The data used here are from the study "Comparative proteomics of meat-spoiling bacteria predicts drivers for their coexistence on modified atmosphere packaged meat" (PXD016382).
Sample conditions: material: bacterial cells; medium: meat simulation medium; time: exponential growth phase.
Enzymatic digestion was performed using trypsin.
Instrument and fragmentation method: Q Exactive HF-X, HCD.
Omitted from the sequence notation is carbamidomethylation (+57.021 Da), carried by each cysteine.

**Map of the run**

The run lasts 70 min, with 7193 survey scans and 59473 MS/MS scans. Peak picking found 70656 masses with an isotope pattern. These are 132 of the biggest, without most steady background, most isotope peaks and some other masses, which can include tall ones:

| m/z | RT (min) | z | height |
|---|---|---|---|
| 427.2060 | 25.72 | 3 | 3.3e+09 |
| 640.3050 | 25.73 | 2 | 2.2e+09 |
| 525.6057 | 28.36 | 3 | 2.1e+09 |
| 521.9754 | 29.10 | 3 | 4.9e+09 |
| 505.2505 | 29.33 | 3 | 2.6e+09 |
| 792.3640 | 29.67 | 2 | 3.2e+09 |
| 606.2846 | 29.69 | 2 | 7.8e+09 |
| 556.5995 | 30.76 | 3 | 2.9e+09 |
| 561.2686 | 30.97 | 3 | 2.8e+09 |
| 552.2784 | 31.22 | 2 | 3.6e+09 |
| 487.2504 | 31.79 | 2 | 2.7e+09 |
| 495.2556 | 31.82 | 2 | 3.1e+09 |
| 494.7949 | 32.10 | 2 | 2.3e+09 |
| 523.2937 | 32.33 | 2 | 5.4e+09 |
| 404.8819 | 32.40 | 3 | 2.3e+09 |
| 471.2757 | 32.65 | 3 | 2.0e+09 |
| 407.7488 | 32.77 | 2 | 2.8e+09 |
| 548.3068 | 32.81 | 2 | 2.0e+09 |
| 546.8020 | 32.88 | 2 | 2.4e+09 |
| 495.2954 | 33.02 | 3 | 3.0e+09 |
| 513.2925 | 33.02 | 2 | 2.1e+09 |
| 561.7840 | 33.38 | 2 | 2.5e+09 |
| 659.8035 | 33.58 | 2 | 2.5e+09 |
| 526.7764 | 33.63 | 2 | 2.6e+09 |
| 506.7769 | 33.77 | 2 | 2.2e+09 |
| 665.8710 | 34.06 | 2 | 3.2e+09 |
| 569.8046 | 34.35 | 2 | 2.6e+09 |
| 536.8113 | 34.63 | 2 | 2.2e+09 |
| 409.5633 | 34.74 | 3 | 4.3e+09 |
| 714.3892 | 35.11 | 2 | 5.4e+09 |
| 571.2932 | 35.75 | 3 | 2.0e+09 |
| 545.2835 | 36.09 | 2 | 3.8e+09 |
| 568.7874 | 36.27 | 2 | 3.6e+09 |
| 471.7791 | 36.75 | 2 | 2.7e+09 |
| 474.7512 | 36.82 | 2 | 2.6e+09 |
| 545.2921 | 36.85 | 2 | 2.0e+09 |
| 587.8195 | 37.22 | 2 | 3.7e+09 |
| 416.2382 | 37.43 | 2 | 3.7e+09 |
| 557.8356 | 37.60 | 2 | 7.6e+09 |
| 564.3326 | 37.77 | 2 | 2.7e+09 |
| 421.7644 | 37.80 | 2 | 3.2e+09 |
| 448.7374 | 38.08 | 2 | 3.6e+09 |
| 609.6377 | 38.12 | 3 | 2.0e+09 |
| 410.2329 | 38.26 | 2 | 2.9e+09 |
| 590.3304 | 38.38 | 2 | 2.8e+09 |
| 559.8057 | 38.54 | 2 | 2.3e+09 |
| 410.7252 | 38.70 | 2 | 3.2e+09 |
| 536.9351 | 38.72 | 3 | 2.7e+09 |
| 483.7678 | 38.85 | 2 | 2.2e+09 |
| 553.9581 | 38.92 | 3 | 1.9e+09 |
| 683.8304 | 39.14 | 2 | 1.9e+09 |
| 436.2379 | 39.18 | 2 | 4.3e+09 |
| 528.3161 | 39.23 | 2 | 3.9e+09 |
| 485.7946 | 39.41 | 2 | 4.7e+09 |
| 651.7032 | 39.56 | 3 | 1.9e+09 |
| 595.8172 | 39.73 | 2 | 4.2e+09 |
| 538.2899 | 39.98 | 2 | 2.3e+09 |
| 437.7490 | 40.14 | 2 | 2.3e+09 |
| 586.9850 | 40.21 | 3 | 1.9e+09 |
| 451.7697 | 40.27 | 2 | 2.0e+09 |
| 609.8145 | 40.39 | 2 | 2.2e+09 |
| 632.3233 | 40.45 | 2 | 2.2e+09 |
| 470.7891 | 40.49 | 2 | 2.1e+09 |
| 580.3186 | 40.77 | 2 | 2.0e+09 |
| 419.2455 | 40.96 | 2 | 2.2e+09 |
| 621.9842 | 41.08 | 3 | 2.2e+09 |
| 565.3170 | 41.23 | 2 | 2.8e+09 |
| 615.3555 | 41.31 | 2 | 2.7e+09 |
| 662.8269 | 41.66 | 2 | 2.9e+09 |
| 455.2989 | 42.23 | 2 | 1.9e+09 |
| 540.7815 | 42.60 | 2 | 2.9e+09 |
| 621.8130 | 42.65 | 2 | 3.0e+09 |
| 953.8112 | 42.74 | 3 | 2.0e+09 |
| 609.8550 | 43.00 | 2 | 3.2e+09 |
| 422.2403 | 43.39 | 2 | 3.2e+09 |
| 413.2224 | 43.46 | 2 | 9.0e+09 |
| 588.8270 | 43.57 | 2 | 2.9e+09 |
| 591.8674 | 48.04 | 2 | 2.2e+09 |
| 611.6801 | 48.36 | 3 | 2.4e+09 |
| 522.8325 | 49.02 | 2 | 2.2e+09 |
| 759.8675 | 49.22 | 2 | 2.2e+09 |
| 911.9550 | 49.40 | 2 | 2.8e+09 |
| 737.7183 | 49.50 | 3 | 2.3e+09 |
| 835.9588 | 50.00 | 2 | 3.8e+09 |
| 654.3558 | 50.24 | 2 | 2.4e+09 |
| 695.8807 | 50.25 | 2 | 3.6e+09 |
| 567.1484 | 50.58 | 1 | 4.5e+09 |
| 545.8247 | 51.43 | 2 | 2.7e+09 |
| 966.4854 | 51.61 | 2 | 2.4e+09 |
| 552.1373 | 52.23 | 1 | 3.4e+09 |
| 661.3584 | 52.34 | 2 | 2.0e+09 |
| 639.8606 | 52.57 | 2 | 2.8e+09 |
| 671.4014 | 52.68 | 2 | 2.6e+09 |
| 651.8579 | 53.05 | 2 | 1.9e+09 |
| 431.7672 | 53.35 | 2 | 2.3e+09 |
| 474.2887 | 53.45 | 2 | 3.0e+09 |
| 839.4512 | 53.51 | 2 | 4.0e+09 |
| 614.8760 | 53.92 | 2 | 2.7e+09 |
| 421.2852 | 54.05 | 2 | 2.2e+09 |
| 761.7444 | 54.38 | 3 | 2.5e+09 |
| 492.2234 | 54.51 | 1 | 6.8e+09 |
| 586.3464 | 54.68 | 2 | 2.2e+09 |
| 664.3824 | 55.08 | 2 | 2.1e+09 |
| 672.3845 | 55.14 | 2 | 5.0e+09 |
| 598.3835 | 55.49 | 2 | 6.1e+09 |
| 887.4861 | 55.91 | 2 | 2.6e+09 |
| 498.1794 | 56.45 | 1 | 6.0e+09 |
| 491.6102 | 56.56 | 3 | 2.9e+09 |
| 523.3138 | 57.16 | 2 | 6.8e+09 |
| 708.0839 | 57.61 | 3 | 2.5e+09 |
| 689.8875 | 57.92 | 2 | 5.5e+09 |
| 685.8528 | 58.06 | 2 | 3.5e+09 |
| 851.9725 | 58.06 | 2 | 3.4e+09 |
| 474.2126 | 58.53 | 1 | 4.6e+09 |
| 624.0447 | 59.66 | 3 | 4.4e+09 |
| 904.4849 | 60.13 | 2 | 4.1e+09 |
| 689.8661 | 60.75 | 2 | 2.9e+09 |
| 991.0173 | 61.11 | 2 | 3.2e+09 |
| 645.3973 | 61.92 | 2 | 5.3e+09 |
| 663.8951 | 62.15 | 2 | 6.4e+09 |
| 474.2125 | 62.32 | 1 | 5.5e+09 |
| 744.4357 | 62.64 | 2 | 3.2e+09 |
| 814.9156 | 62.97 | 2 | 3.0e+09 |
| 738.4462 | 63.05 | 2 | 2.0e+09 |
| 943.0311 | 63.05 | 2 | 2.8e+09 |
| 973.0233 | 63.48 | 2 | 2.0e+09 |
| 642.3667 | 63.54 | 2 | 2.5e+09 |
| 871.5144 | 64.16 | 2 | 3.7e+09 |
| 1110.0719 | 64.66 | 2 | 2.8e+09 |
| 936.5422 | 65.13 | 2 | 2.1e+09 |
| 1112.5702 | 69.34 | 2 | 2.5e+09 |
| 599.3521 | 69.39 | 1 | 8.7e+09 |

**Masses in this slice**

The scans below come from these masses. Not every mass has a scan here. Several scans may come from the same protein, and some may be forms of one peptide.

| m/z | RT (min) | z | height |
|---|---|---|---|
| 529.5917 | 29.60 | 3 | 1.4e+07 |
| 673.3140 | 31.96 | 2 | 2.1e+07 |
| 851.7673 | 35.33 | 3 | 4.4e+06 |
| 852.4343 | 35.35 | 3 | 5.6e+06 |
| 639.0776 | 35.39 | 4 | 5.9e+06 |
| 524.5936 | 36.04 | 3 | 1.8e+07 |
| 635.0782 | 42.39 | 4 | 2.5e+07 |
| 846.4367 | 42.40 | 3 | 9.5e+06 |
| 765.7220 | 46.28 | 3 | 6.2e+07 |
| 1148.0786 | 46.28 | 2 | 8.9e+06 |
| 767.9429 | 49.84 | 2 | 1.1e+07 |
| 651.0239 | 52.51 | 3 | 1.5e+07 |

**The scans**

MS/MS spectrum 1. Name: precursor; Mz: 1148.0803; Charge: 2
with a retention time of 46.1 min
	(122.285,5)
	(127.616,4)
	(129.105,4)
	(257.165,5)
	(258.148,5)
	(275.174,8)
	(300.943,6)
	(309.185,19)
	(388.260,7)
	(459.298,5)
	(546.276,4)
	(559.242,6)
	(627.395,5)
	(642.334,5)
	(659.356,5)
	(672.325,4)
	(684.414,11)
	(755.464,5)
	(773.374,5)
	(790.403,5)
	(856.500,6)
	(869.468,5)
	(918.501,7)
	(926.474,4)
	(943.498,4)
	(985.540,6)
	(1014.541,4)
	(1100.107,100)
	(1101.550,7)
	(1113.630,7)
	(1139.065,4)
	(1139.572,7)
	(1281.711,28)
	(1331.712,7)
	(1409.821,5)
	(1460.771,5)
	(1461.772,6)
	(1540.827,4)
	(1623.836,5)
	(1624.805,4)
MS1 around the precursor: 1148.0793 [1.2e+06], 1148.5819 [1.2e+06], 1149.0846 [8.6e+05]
Top candidate: VTQDDLYESMKETAGPAALQK (secure)
What each peak is:
	(122.285,5) none
	(127.616,4) none
	(129.105,4) y(1)-18
	(257.165,5) y(2)-18
	(258.148,5) y(2)-17
	(275.174,8) y(2)
	(300.943,6) none
	(309.185,19) none
	(388.260,7) y(3)
	(459.298,5) y(4)
	(546.276,4) none
	(559.242,6) b(5)
	(627.395,5) y(6)
	(642.334,5) none
	(659.356,5) none
	(672.325,4) b(6)
	(684.414,11) y(7)
	(755.464,5) none
	(773.374,5) none
	(790.403,5) none
	(856.500,6) y(9)
	(869.468,5) none
	(918.501,7) none
	(926.474,4) y(17)^2
	(943.498,4) none
	(985.540,6) y(10)
	(1014.541,4) none
	(1100.107,100) none
	(1101.550,7) none
	(1113.630,7) y(11)
	(1139.065,4) p-18^2
	(1139.572,7) p-17^2
	(1281.711,28) none
	(1331.712,7) y(13)
	(1409.821,5) none
	(1460.771,5) y(14)
	(1461.772,6) y(14)+i
	(1540.827,4) none
	(1623.836,5) y(15)
	(1624.805,4) none

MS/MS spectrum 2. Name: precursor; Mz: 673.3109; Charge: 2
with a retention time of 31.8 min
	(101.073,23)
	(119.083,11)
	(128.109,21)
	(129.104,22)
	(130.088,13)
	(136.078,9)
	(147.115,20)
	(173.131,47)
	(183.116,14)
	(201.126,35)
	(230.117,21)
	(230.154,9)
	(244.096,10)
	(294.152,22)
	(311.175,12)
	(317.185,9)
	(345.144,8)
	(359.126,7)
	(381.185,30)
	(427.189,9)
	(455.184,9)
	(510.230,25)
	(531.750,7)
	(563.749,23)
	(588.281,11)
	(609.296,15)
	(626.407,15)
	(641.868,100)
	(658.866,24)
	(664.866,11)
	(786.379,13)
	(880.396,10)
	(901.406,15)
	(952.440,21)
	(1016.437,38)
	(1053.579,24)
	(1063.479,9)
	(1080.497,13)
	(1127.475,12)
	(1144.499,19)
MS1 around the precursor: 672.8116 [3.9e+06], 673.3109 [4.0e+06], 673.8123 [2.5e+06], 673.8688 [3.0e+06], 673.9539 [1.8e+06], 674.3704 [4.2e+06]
Top candidate: VTQDDLYESM[Oxidation]K selected as M+1 (secure)
What each peak is:
	(101.073,23) immonium Q
	(119.083,11) none
	(128.109,21) none
	(129.104,22) y(1)-18
	(130.088,13) y(1)-17
	(136.078,9) immonium Y
	(147.115,20) y(1)
	(173.131,47) a(2)
	(183.116,14) b(2)-18
	(201.126,35) b(2)
	(230.117,21) internal TQ
	(230.154,9) y(2)-64
	(244.096,10) internal QD
	(294.152,22) y(2)
	(311.175,12) b(3)-18
	(317.185,9) y(3)-64
	(345.144,8) internal TQD
	(359.126,7) internal QDD
	(381.185,30) y(3)
	(427.189,9) b(4)-17
	(455.184,9) none
	(510.230,25) y(4)
	(531.750,7) none
	(563.749,23) y(9)-18^2
	(588.281,11) none
	(609.296,15) y(5)-64
	(626.407,15) none
	(641.868,100) none
	(658.866,24) none
	(664.866,11) none
	(786.379,13) y(6)
	(880.396,10) none
	(901.406,15) y(7)
	(952.440,21) y(8)-64
	(1016.437,38) y(8)
	(1053.579,24) none
	(1063.479,9) none
	(1080.497,13) y(9)-64
	(1127.475,12) y(9)-17
	(1144.499,19) y(9)

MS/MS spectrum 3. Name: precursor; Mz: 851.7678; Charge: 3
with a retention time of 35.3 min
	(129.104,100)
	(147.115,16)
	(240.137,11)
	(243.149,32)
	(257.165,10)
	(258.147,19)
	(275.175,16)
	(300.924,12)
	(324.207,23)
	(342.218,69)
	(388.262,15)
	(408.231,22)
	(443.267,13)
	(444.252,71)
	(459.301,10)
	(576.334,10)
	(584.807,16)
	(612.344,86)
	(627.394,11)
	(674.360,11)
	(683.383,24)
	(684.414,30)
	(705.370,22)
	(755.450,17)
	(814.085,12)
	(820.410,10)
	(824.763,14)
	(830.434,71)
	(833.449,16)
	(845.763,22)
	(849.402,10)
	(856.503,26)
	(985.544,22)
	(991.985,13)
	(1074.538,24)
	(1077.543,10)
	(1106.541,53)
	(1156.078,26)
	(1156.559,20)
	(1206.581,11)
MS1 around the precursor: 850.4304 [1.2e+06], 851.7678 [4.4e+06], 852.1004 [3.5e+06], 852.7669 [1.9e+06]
Relative to scan 1, the neutral mass is about 258.14 Da heavier. The peaks in common include that scan's y(2), y(3), y(4), y(6), y(7), y(9) and y(10).
Top candidate: GGKVTQDDLYESM[Oxidation]KETAGPAALQK (secure)
What each peak is:
	(129.104,100) y(1)-18
	(147.115,16) y(1)
	(240.137,11) internal PAA
	(243.149,32) b(3)
	(257.165,10) y(2)-18
	(258.147,19) y(2)-17
	(275.175,16) y(2)
	(300.924,12) none
	(324.207,23) b(4)-18
	(342.218,69) b(4)
	(388.262,15) y(3)
	(408.231,22) none
	(443.267,13) b(5)
	(444.252,71) none
	(459.301,10) y(4)
	(576.334,10) none
	(584.807,16) none
	(612.344,86) none
	(627.394,11) y(6)
	(674.360,11) y(13)^2
	(683.383,24) none
	(684.414,30) y(7)
	(705.370,22) none
	(755.450,17) y(8)
	(814.085,12) none
	(820.410,10) y(15)^2
	(824.763,14) none
	(830.434,71) p-64^3
	(833.449,16) none
	(845.763,22) p-18^3
	(849.402,10) b(15)^2
	(856.503,26) y(9)
	(985.544,22) y(10)
	(991.985,13) y(18)^2
	(1074.538,24) y(20)-64^2
	(1077.543,10) b(10)
	(1106.541,53) y(20)^2
	(1156.078,26) y(21)^2
	(1156.559,20) none
	(1206.581,11) b(11)

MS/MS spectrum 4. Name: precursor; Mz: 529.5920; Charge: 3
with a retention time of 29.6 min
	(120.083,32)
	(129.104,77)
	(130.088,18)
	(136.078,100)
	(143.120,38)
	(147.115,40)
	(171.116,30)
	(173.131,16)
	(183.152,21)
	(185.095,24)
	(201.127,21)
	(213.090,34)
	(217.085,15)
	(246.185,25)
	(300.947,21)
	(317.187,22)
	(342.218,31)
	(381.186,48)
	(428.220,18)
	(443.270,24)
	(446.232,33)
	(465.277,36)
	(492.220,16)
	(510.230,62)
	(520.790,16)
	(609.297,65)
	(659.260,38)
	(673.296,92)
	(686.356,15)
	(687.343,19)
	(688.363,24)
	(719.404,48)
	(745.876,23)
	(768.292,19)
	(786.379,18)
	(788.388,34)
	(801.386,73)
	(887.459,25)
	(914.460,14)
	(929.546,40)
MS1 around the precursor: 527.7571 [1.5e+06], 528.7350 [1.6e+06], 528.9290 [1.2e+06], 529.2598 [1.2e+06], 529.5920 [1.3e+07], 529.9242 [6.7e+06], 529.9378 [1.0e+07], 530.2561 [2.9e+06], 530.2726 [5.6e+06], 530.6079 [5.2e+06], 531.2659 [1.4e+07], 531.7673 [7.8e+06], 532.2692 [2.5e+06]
Against scan 3, this peptide measures about 966.53 Da lighter. Recurring here: that scan's b(4), b(5) and y(1).
Top candidate: GGKVTQDDLYESM[Oxidation]K (secure)
What each peak is:
	(120.083,32) none
	(129.104,77) y(1)-18
	(130.088,18) y(1)-17
	(136.078,100) immonium Y
	(143.120,38) none
	(147.115,40) y(1)
	(171.116,30) none
	(173.131,16) internal VT-28
	(183.152,21) none
	(185.095,24) none
	(201.127,21) internal VT
	(213.090,34) none
	(217.085,15) internal ES
	(246.185,25) none
	(300.947,21) none
	(317.187,22) y(3)-64
	(342.218,31) b(4)
	(381.186,48) y(3)
	(428.220,18) none
	(443.270,24) b(5)
	(446.232,33) y(4)-64
	(465.277,36) none
	(492.220,16) y(4)-18
	(510.230,62) y(4)
	(520.790,16) none
	(609.297,65) y(5)-64
	(659.260,38) none
	(673.296,92) y(5)
	(686.356,15) b(7)
	(687.343,19) none
	(688.363,24) none
	(719.404,48) none
	(745.876,23) none
	(768.292,19) none
	(786.379,18) y(6)
	(788.388,34) none
	(801.386,73) b(8)
	(887.459,25) none
	(914.460,14) none
	(929.546,40) none

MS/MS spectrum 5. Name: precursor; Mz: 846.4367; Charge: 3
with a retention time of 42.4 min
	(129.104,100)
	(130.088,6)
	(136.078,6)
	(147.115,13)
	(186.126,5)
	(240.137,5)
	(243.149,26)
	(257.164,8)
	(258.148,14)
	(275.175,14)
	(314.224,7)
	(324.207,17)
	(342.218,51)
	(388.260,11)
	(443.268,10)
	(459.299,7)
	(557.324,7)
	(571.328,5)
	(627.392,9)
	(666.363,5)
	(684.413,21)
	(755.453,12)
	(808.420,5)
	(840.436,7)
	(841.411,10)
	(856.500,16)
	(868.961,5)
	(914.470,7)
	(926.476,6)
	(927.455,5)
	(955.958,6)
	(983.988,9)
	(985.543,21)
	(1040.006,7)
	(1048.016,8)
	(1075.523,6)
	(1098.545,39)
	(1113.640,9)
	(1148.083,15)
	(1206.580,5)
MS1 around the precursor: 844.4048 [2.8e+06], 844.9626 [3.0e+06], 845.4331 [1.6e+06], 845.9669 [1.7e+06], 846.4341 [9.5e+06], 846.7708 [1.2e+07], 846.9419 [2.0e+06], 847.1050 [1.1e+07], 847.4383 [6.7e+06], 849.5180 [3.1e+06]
Against scan 3, the neutral mass is about 15.99 Da lighter. Shared peaks include scan 3's y(2), y(3), y(4), y(6), y(7), y(8), y(9) and y(10). Shifted by that mass, divided by the ion's charge: scan 3's b(15)^2 to 841.41, y(13)^2 to 666.36, y(18)^2 to 983.99, y(20)^2 to 1098.55, y(21)^2 to 1148.08.
Top candidate: GGKVTQDDLYESMKETAGPAALQK (secure)
What each peak is:
	(129.104,100) y(1)-18
	(130.088,6) y(1)-17
	(136.078,6) immonium Y
	(147.115,13) y(1)
	(186.126,5) internal GK
	(240.137,5) internal PAA
	(243.149,26) b(3)
	(257.164,8) y(2)-18
	(258.148,14) y(2)-17
	(275.175,14) y(2)
	(314.224,7) a(4)
	(324.207,17) b(4)-18
	(342.218,51) b(4)
	(388.260,11) y(3)
	(443.268,10) b(5)
	(459.299,7) y(4)
	(557.324,7) y(11)^2
	(571.328,5) b(6)
	(627.392,9) y(6)
	(666.363,5) y(13)^2
	(684.413,21) y(7)
	(755.453,12) y(8)
	(808.420,5) y(22)^3
	(840.436,7) p-18^3
	(841.411,10) b(15)^2
	(856.500,16) y(9)
	(868.961,5) y(16)^2
	(914.470,7) b(9)
	(926.476,6) y(17)^2
	(927.455,5) b(17)^2
	(955.958,6) b(18)^2
	(983.988,9) y(18)^2
	(985.543,21) y(10)
	(1040.006,7) b(20)^2
	(1048.016,8) y(19)^2
	(1075.523,6) b(21)^2
	(1098.545,39) y(20)^2
	(1113.640,9) y(11)
	(1148.083,15) y(21)^2
	(1206.580,5) b(11)

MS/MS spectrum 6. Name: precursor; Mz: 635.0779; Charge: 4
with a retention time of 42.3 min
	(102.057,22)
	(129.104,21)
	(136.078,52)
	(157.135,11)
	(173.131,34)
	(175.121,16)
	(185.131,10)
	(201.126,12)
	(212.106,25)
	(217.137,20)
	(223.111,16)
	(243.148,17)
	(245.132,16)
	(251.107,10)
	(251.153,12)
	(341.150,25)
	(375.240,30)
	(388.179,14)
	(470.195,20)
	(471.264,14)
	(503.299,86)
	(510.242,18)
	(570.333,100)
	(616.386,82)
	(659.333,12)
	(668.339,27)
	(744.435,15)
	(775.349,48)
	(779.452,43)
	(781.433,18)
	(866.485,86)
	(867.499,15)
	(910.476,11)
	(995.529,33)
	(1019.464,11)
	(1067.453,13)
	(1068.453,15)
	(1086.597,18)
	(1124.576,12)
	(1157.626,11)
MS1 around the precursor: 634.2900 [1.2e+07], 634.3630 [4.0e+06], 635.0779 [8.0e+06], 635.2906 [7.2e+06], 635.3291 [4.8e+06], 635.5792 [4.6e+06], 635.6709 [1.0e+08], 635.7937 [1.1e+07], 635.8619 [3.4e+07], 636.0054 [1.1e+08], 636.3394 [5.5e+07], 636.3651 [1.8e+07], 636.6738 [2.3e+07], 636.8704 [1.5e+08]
Top candidate: GGKVTQDDLYESMKETAGPAALQK (uncertain)
What each peak is:
	(102.057,22) none
	(129.104,21) none
	(136.078,52) immonium Y
	(157.135,11) none
	(173.131,34) none
	(175.121,16) none
	(185.131,10) none
	(201.126,12) none
	(212.106,25) none
	(217.137,20) none
	(223.111,16) none
	(243.148,17) b(3)
	(245.132,16) none
	(251.107,10) none
	(251.153,12) none
	(341.150,25) none
	(375.240,30) none
	(388.179,14) none
	(470.195,20) none
	(471.264,14) none
	(503.299,86) none
	(510.242,18) none
	(570.333,100) none
	(616.386,82) none
	(659.333,12) none
	(668.339,27) b(7)-18
	(744.435,15) none
	(775.349,48) none
	(779.452,43) none
	(781.433,18) none
	(866.485,86) none
	(867.499,15) none
	(910.476,11) none
	(995.529,33) none
	(1019.464,11) none
	(1067.453,13) none
	(1068.453,15) none
	(1086.597,18) none
	(1124.576,12) none
	(1157.626,11) none

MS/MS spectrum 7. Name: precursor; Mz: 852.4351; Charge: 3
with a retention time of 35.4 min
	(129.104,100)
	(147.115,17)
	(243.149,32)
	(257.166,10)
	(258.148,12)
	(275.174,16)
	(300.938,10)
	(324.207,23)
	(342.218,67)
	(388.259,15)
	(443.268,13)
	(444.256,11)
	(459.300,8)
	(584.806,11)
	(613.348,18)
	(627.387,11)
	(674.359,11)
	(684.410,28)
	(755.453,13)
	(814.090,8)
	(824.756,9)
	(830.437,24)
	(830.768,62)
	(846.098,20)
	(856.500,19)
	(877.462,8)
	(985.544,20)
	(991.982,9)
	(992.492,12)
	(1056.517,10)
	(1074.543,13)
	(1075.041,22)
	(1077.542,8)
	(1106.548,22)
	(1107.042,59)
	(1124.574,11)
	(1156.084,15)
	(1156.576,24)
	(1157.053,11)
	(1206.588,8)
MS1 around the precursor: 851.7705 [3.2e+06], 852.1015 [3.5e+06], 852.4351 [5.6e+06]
Top candidate: GGKVTQDDLYESM[Oxidation]KETAGPAALQK selected as M+2 (secure)
What each peak is:
	(129.104,100) y(1)-18
	(147.115,17) y(1)
	(243.149,32) b(3)
	(257.166,10) y(2)-18
	(258.148,12) y(2)-17
	(275.174,16) y(2)
	(300.938,10) none
	(324.207,23) b(4)-18
	(342.218,67) b(4)
	(388.259,15) y(3)
	(443.268,13) b(5)
	(444.256,11) none
	(459.300,8) y(4)
	(584.806,11) none
	(613.348,18) none
	(627.387,11) y(6)
	(674.359,11) y(13)^2
	(684.410,28) y(7)
	(755.453,13) y(8)
	(814.090,8) none
	(824.756,9) none
	(830.437,24) p-64^3
	(830.768,62) p-64^3+i
	(846.098,20) p-17^3
	(856.500,19) y(9)
	(877.462,8) none
	(985.544,20) y(10)
	(991.982,9) y(18)^2
	(992.492,12) y(18)^2+i
	(1056.517,10) none
	(1074.543,13) y(20)-64^2
	(1075.041,22) y(20)-64^2+i
	(1077.542,8) b(10)
	(1106.548,22) y(20)^2
	(1107.042,59) y(20)^2+i
	(1124.574,11) none
	(1156.084,15) y(21)^2
	(1156.576,24) y(21)^2+i
	(1157.053,11) none
	(1206.588,8) b(11)

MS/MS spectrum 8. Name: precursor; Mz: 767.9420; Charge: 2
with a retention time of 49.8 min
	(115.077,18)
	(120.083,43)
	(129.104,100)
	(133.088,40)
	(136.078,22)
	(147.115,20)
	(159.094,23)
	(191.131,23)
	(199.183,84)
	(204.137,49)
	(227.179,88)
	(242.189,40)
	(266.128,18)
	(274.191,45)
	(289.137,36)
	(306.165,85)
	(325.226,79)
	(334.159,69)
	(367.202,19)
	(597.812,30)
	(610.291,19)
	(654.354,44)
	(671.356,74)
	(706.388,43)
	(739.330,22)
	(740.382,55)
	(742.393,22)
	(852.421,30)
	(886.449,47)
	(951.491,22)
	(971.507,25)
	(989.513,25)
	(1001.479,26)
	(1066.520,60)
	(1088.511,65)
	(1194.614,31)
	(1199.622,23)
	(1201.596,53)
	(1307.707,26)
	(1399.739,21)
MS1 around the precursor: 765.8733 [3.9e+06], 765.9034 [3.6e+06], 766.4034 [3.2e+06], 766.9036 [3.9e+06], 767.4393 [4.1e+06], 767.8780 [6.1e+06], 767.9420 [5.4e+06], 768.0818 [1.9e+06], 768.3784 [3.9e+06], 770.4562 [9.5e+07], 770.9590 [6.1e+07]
Top candidate: LILKDVLEENYGK selected as M+1 (secure)
What each peak is:
	(115.077,18) none
	(120.083,43) none
	(129.104,100) y(1)-18
	(133.088,40) none
	(136.078,22) immonium Y
	(147.115,20) y(1)
	(159.094,23) none
	(191.131,23) none
	(199.183,84) a(2)
	(204.137,49) y(2)
	(227.179,88) b(2)
	(242.189,40) none
	(266.128,18) none
	(274.191,45) none
	(289.137,36) none
	(306.165,85) none
	(325.226,79) none
	(334.159,69) none
	(367.202,19) y(3)
	(597.812,30) y(10)^2
	(610.291,19) y(5)
	(654.354,44) y(11)^2
	(671.356,74) none
	(706.388,43) none
	(739.330,22) y(6)
	(740.382,55) none
	(742.393,22) none
	(852.421,30) y(7)
	(886.449,47) none
	(951.491,22) y(8)
	(971.507,25) none
	(989.513,25) none
	(1001.479,26) none
	(1066.520,60) y(9)
	(1088.511,65) none
	(1194.614,31) y(10)
	(1199.622,23) none
	(1201.596,53) none
	(1307.707,26) y(11)
	(1399.739,21) none

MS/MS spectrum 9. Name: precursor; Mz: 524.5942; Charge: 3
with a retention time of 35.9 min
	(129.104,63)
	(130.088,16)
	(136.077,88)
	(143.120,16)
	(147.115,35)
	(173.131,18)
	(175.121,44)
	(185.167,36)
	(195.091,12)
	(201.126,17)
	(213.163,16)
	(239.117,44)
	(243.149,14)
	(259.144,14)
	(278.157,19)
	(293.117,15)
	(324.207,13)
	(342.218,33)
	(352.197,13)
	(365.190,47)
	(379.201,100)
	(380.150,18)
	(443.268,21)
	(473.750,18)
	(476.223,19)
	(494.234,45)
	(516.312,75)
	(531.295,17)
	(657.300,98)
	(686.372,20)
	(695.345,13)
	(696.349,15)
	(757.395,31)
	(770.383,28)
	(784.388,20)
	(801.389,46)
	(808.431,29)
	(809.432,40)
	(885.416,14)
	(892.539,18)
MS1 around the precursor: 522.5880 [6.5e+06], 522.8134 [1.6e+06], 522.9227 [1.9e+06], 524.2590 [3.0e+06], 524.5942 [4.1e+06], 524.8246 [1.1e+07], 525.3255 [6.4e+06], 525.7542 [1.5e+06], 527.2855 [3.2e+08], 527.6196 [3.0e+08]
Top candidate: GGKVTQDDLYESMK selected as M+1 (secure)
What each peak is:
	(129.104,63) y(1)-18
	(130.088,16) y(1)-17
	(136.077,88) immonium Y
	(143.120,16) none
	(147.115,35) y(1)
	(173.131,18) internal VT-28
	(175.121,44) none
	(185.167,36) none
	(195.091,12) none
	(201.126,17) internal VT
	(213.163,16) none
	(239.117,44) none
	(243.149,14) b(3)
	(259.144,14) none
	(278.157,19) y(2)
	(293.117,15) internal YE
	(324.207,13) b(4)-18
	(342.218,33) b(4)
	(352.197,13) none
	(365.190,47) y(3)
	(379.201,100) none
	(380.150,18) internal YES
	(443.268,21) b(5)
	(473.750,18) none
	(476.223,19) y(4)-18
	(494.234,45) y(4)
	(516.312,75) none
	(531.295,17) none
	(657.300,98) y(5)
	(686.372,20) none
	(695.345,13) none
	(696.349,15) none
	(757.395,31) none
	(770.383,28) y(6)
	(784.388,20) none
	(801.389,46) b(8)
	(808.431,29) none
	(809.432,40) none
	(885.416,14) y(7)
	(892.539,18) none

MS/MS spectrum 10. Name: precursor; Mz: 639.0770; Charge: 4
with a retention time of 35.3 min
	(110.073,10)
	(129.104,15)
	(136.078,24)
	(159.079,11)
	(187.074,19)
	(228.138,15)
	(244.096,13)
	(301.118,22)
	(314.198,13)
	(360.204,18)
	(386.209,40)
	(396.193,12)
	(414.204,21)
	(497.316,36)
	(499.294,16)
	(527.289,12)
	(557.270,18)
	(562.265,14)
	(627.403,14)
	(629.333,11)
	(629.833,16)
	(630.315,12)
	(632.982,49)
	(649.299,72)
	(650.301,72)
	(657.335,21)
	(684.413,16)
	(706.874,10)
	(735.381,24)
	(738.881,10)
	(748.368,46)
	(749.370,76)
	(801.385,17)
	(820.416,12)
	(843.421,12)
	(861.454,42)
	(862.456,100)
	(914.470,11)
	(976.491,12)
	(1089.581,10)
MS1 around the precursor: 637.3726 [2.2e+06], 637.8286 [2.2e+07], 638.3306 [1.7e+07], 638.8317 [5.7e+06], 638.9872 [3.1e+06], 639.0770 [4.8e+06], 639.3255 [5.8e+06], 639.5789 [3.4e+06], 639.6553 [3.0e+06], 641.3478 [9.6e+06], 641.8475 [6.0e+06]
Top candidate: GGKVTQDDLYESM[Oxidation]KETAGPAALQK (uncertain)
What each peak is:
	(110.073,10) none
	(129.104,15) y(1)-18
	(136.078,24) immonium Y
	(159.079,11) none
	(187.074,19) none
	(228.138,15) none
	(244.096,13) none
	(301.118,22) none
	(314.198,13) y(6)^2
	(360.204,18) none
	(386.209,40) none
	(396.193,12) none
	(414.204,21) none
	(497.316,36) none
	(499.294,16) none
	(527.289,12) none
	(557.270,18) none
	(562.265,14) none
	(627.403,14) none
	(629.333,11) none
	(629.833,16) none
	(630.315,12) none
	(632.982,49) none
	(649.299,72) none
	(650.301,72) none
	(657.335,21) none
	(684.413,16) y(7)
	(706.874,10) none
	(735.381,24) none
	(738.881,10) y(14)^2
	(748.368,46) none
	(749.370,76) none
	(801.385,17) b(8)
	(820.416,12) y(15)^2
	(843.421,12) none
	(861.454,42) none
	(862.456,100) none
	(914.470,11) b(9)
	(976.491,12) none
	(1089.581,10) none
Likely co-fragmented peptide: GEGGILVSSDGQR [z=2] - b(2) 187.07, b(3) 244.10, b(4) 301.12, y(3) 360.20, b(5) 414.20, b(6) 527.29, y(5) 562.27, y(6) 649.30, y(7) 748.37, y(8) 861.45

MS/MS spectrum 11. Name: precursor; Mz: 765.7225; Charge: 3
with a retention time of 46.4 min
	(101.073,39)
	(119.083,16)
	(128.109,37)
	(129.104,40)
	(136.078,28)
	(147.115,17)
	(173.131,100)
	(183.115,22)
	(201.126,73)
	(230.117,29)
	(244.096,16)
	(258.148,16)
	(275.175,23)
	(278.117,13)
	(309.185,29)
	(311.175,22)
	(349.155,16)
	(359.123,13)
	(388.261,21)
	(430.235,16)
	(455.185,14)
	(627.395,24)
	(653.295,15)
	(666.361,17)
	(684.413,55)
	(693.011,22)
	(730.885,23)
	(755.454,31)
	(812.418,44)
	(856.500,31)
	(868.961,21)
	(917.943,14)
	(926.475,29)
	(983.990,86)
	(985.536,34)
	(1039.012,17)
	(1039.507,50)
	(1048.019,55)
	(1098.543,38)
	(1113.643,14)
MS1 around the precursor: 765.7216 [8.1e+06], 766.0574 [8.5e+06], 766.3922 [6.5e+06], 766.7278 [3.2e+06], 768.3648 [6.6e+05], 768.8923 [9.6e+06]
The same neutral mass as scan 1, in a different charge state and at about the same time. The peaks in common include that scan's y(2), y(3), y(6), y(7), y(9), y(11) and y(17)^2.
Top candidate: VTQDDLYESMKETAGPAALQK (secure)
What each peak is:
	(101.073,39) immonium Q
	(119.083,16) none
	(128.109,37) none
	(129.104,40) y(1)-18
	(136.078,28) immonium Y
	(147.115,17) y(1)
	(173.131,100) a(2)
	(183.115,22) b(2)-18
	(201.126,73) b(2)
	(230.117,29) internal TQ
	(244.096,16) internal QD
	(258.148,16) y(2)-17
	(275.175,23) y(2)
	(278.117,13) none
	(309.185,29) none
	(311.175,22) b(3)-18
	(349.155,16) none
	(359.123,13) internal QDD
	(388.261,21) y(3)
	(430.235,16) internal KETA
	(455.185,14) none
	(627.395,24) y(6)
	(653.295,15) none
	(666.361,17) y(13)^2
	(684.413,55) y(7)
	(693.011,22) none
	(730.885,23) y(14)^2
	(755.454,31) y(8)
	(812.418,44) y(15)^2
	(856.500,31) y(9)
	(868.961,21) y(16)^2
	(917.943,14) none
	(926.475,29) y(17)^2
	(983.990,86) y(18)^2
	(985.536,34) none
	(1039.012,17) y(19)-18^2
	(1039.507,50) y(19)-17^2
	(1048.019,55) y(19)^2
	(1098.543,38) y(20)^2
	(1113.643,14) y(11)

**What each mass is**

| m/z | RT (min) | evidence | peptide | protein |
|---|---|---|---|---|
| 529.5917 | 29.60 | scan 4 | GGKVTQDDLYESM[Oxidation]K | prsA |
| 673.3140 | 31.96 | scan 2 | VTQDDLYESM[Oxidation]K selected as M+1 | prsA |
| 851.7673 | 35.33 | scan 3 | GGKVTQDDLYESM[Oxidation]KETAGPAALQK | prsA |
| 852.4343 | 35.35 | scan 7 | GGKVTQDDLYESM[Oxidation]KETAGPAALQK selected as M+2 | prsA |
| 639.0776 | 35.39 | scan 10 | GGKVTQDDLYESM[Oxidation]KETAGPAALQK (uncertain) | prsA, if the peptide is right |
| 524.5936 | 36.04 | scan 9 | GGKVTQDDLYESMK selected as M+1 | prsA |
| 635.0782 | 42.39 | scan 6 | GGKVTQDDLYESMKETAGPAALQK (only a guess) | prsA, if the peptide is right |
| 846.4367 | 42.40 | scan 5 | GGKVTQDDLYESMKETAGPAALQK | prsA |
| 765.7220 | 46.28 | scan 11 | VTQDDLYESMKETAGPAALQK | prsA |
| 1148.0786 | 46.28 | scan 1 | VTQDDLYESMKETAGPAALQK | prsA |
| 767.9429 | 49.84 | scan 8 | LILKDVLEENYGK selected as M+1 | prsA |
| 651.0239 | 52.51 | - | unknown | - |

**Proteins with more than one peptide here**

- Scans 1, 2, 3, 4, 5, 7, 8, 9 and 11: 5 peptides of Foldase protein PrsA (prsA, A0A2R7ZZU4). These scans cover residues 30-66 of its 307 residues. Scans 6 and 10 may belong here too.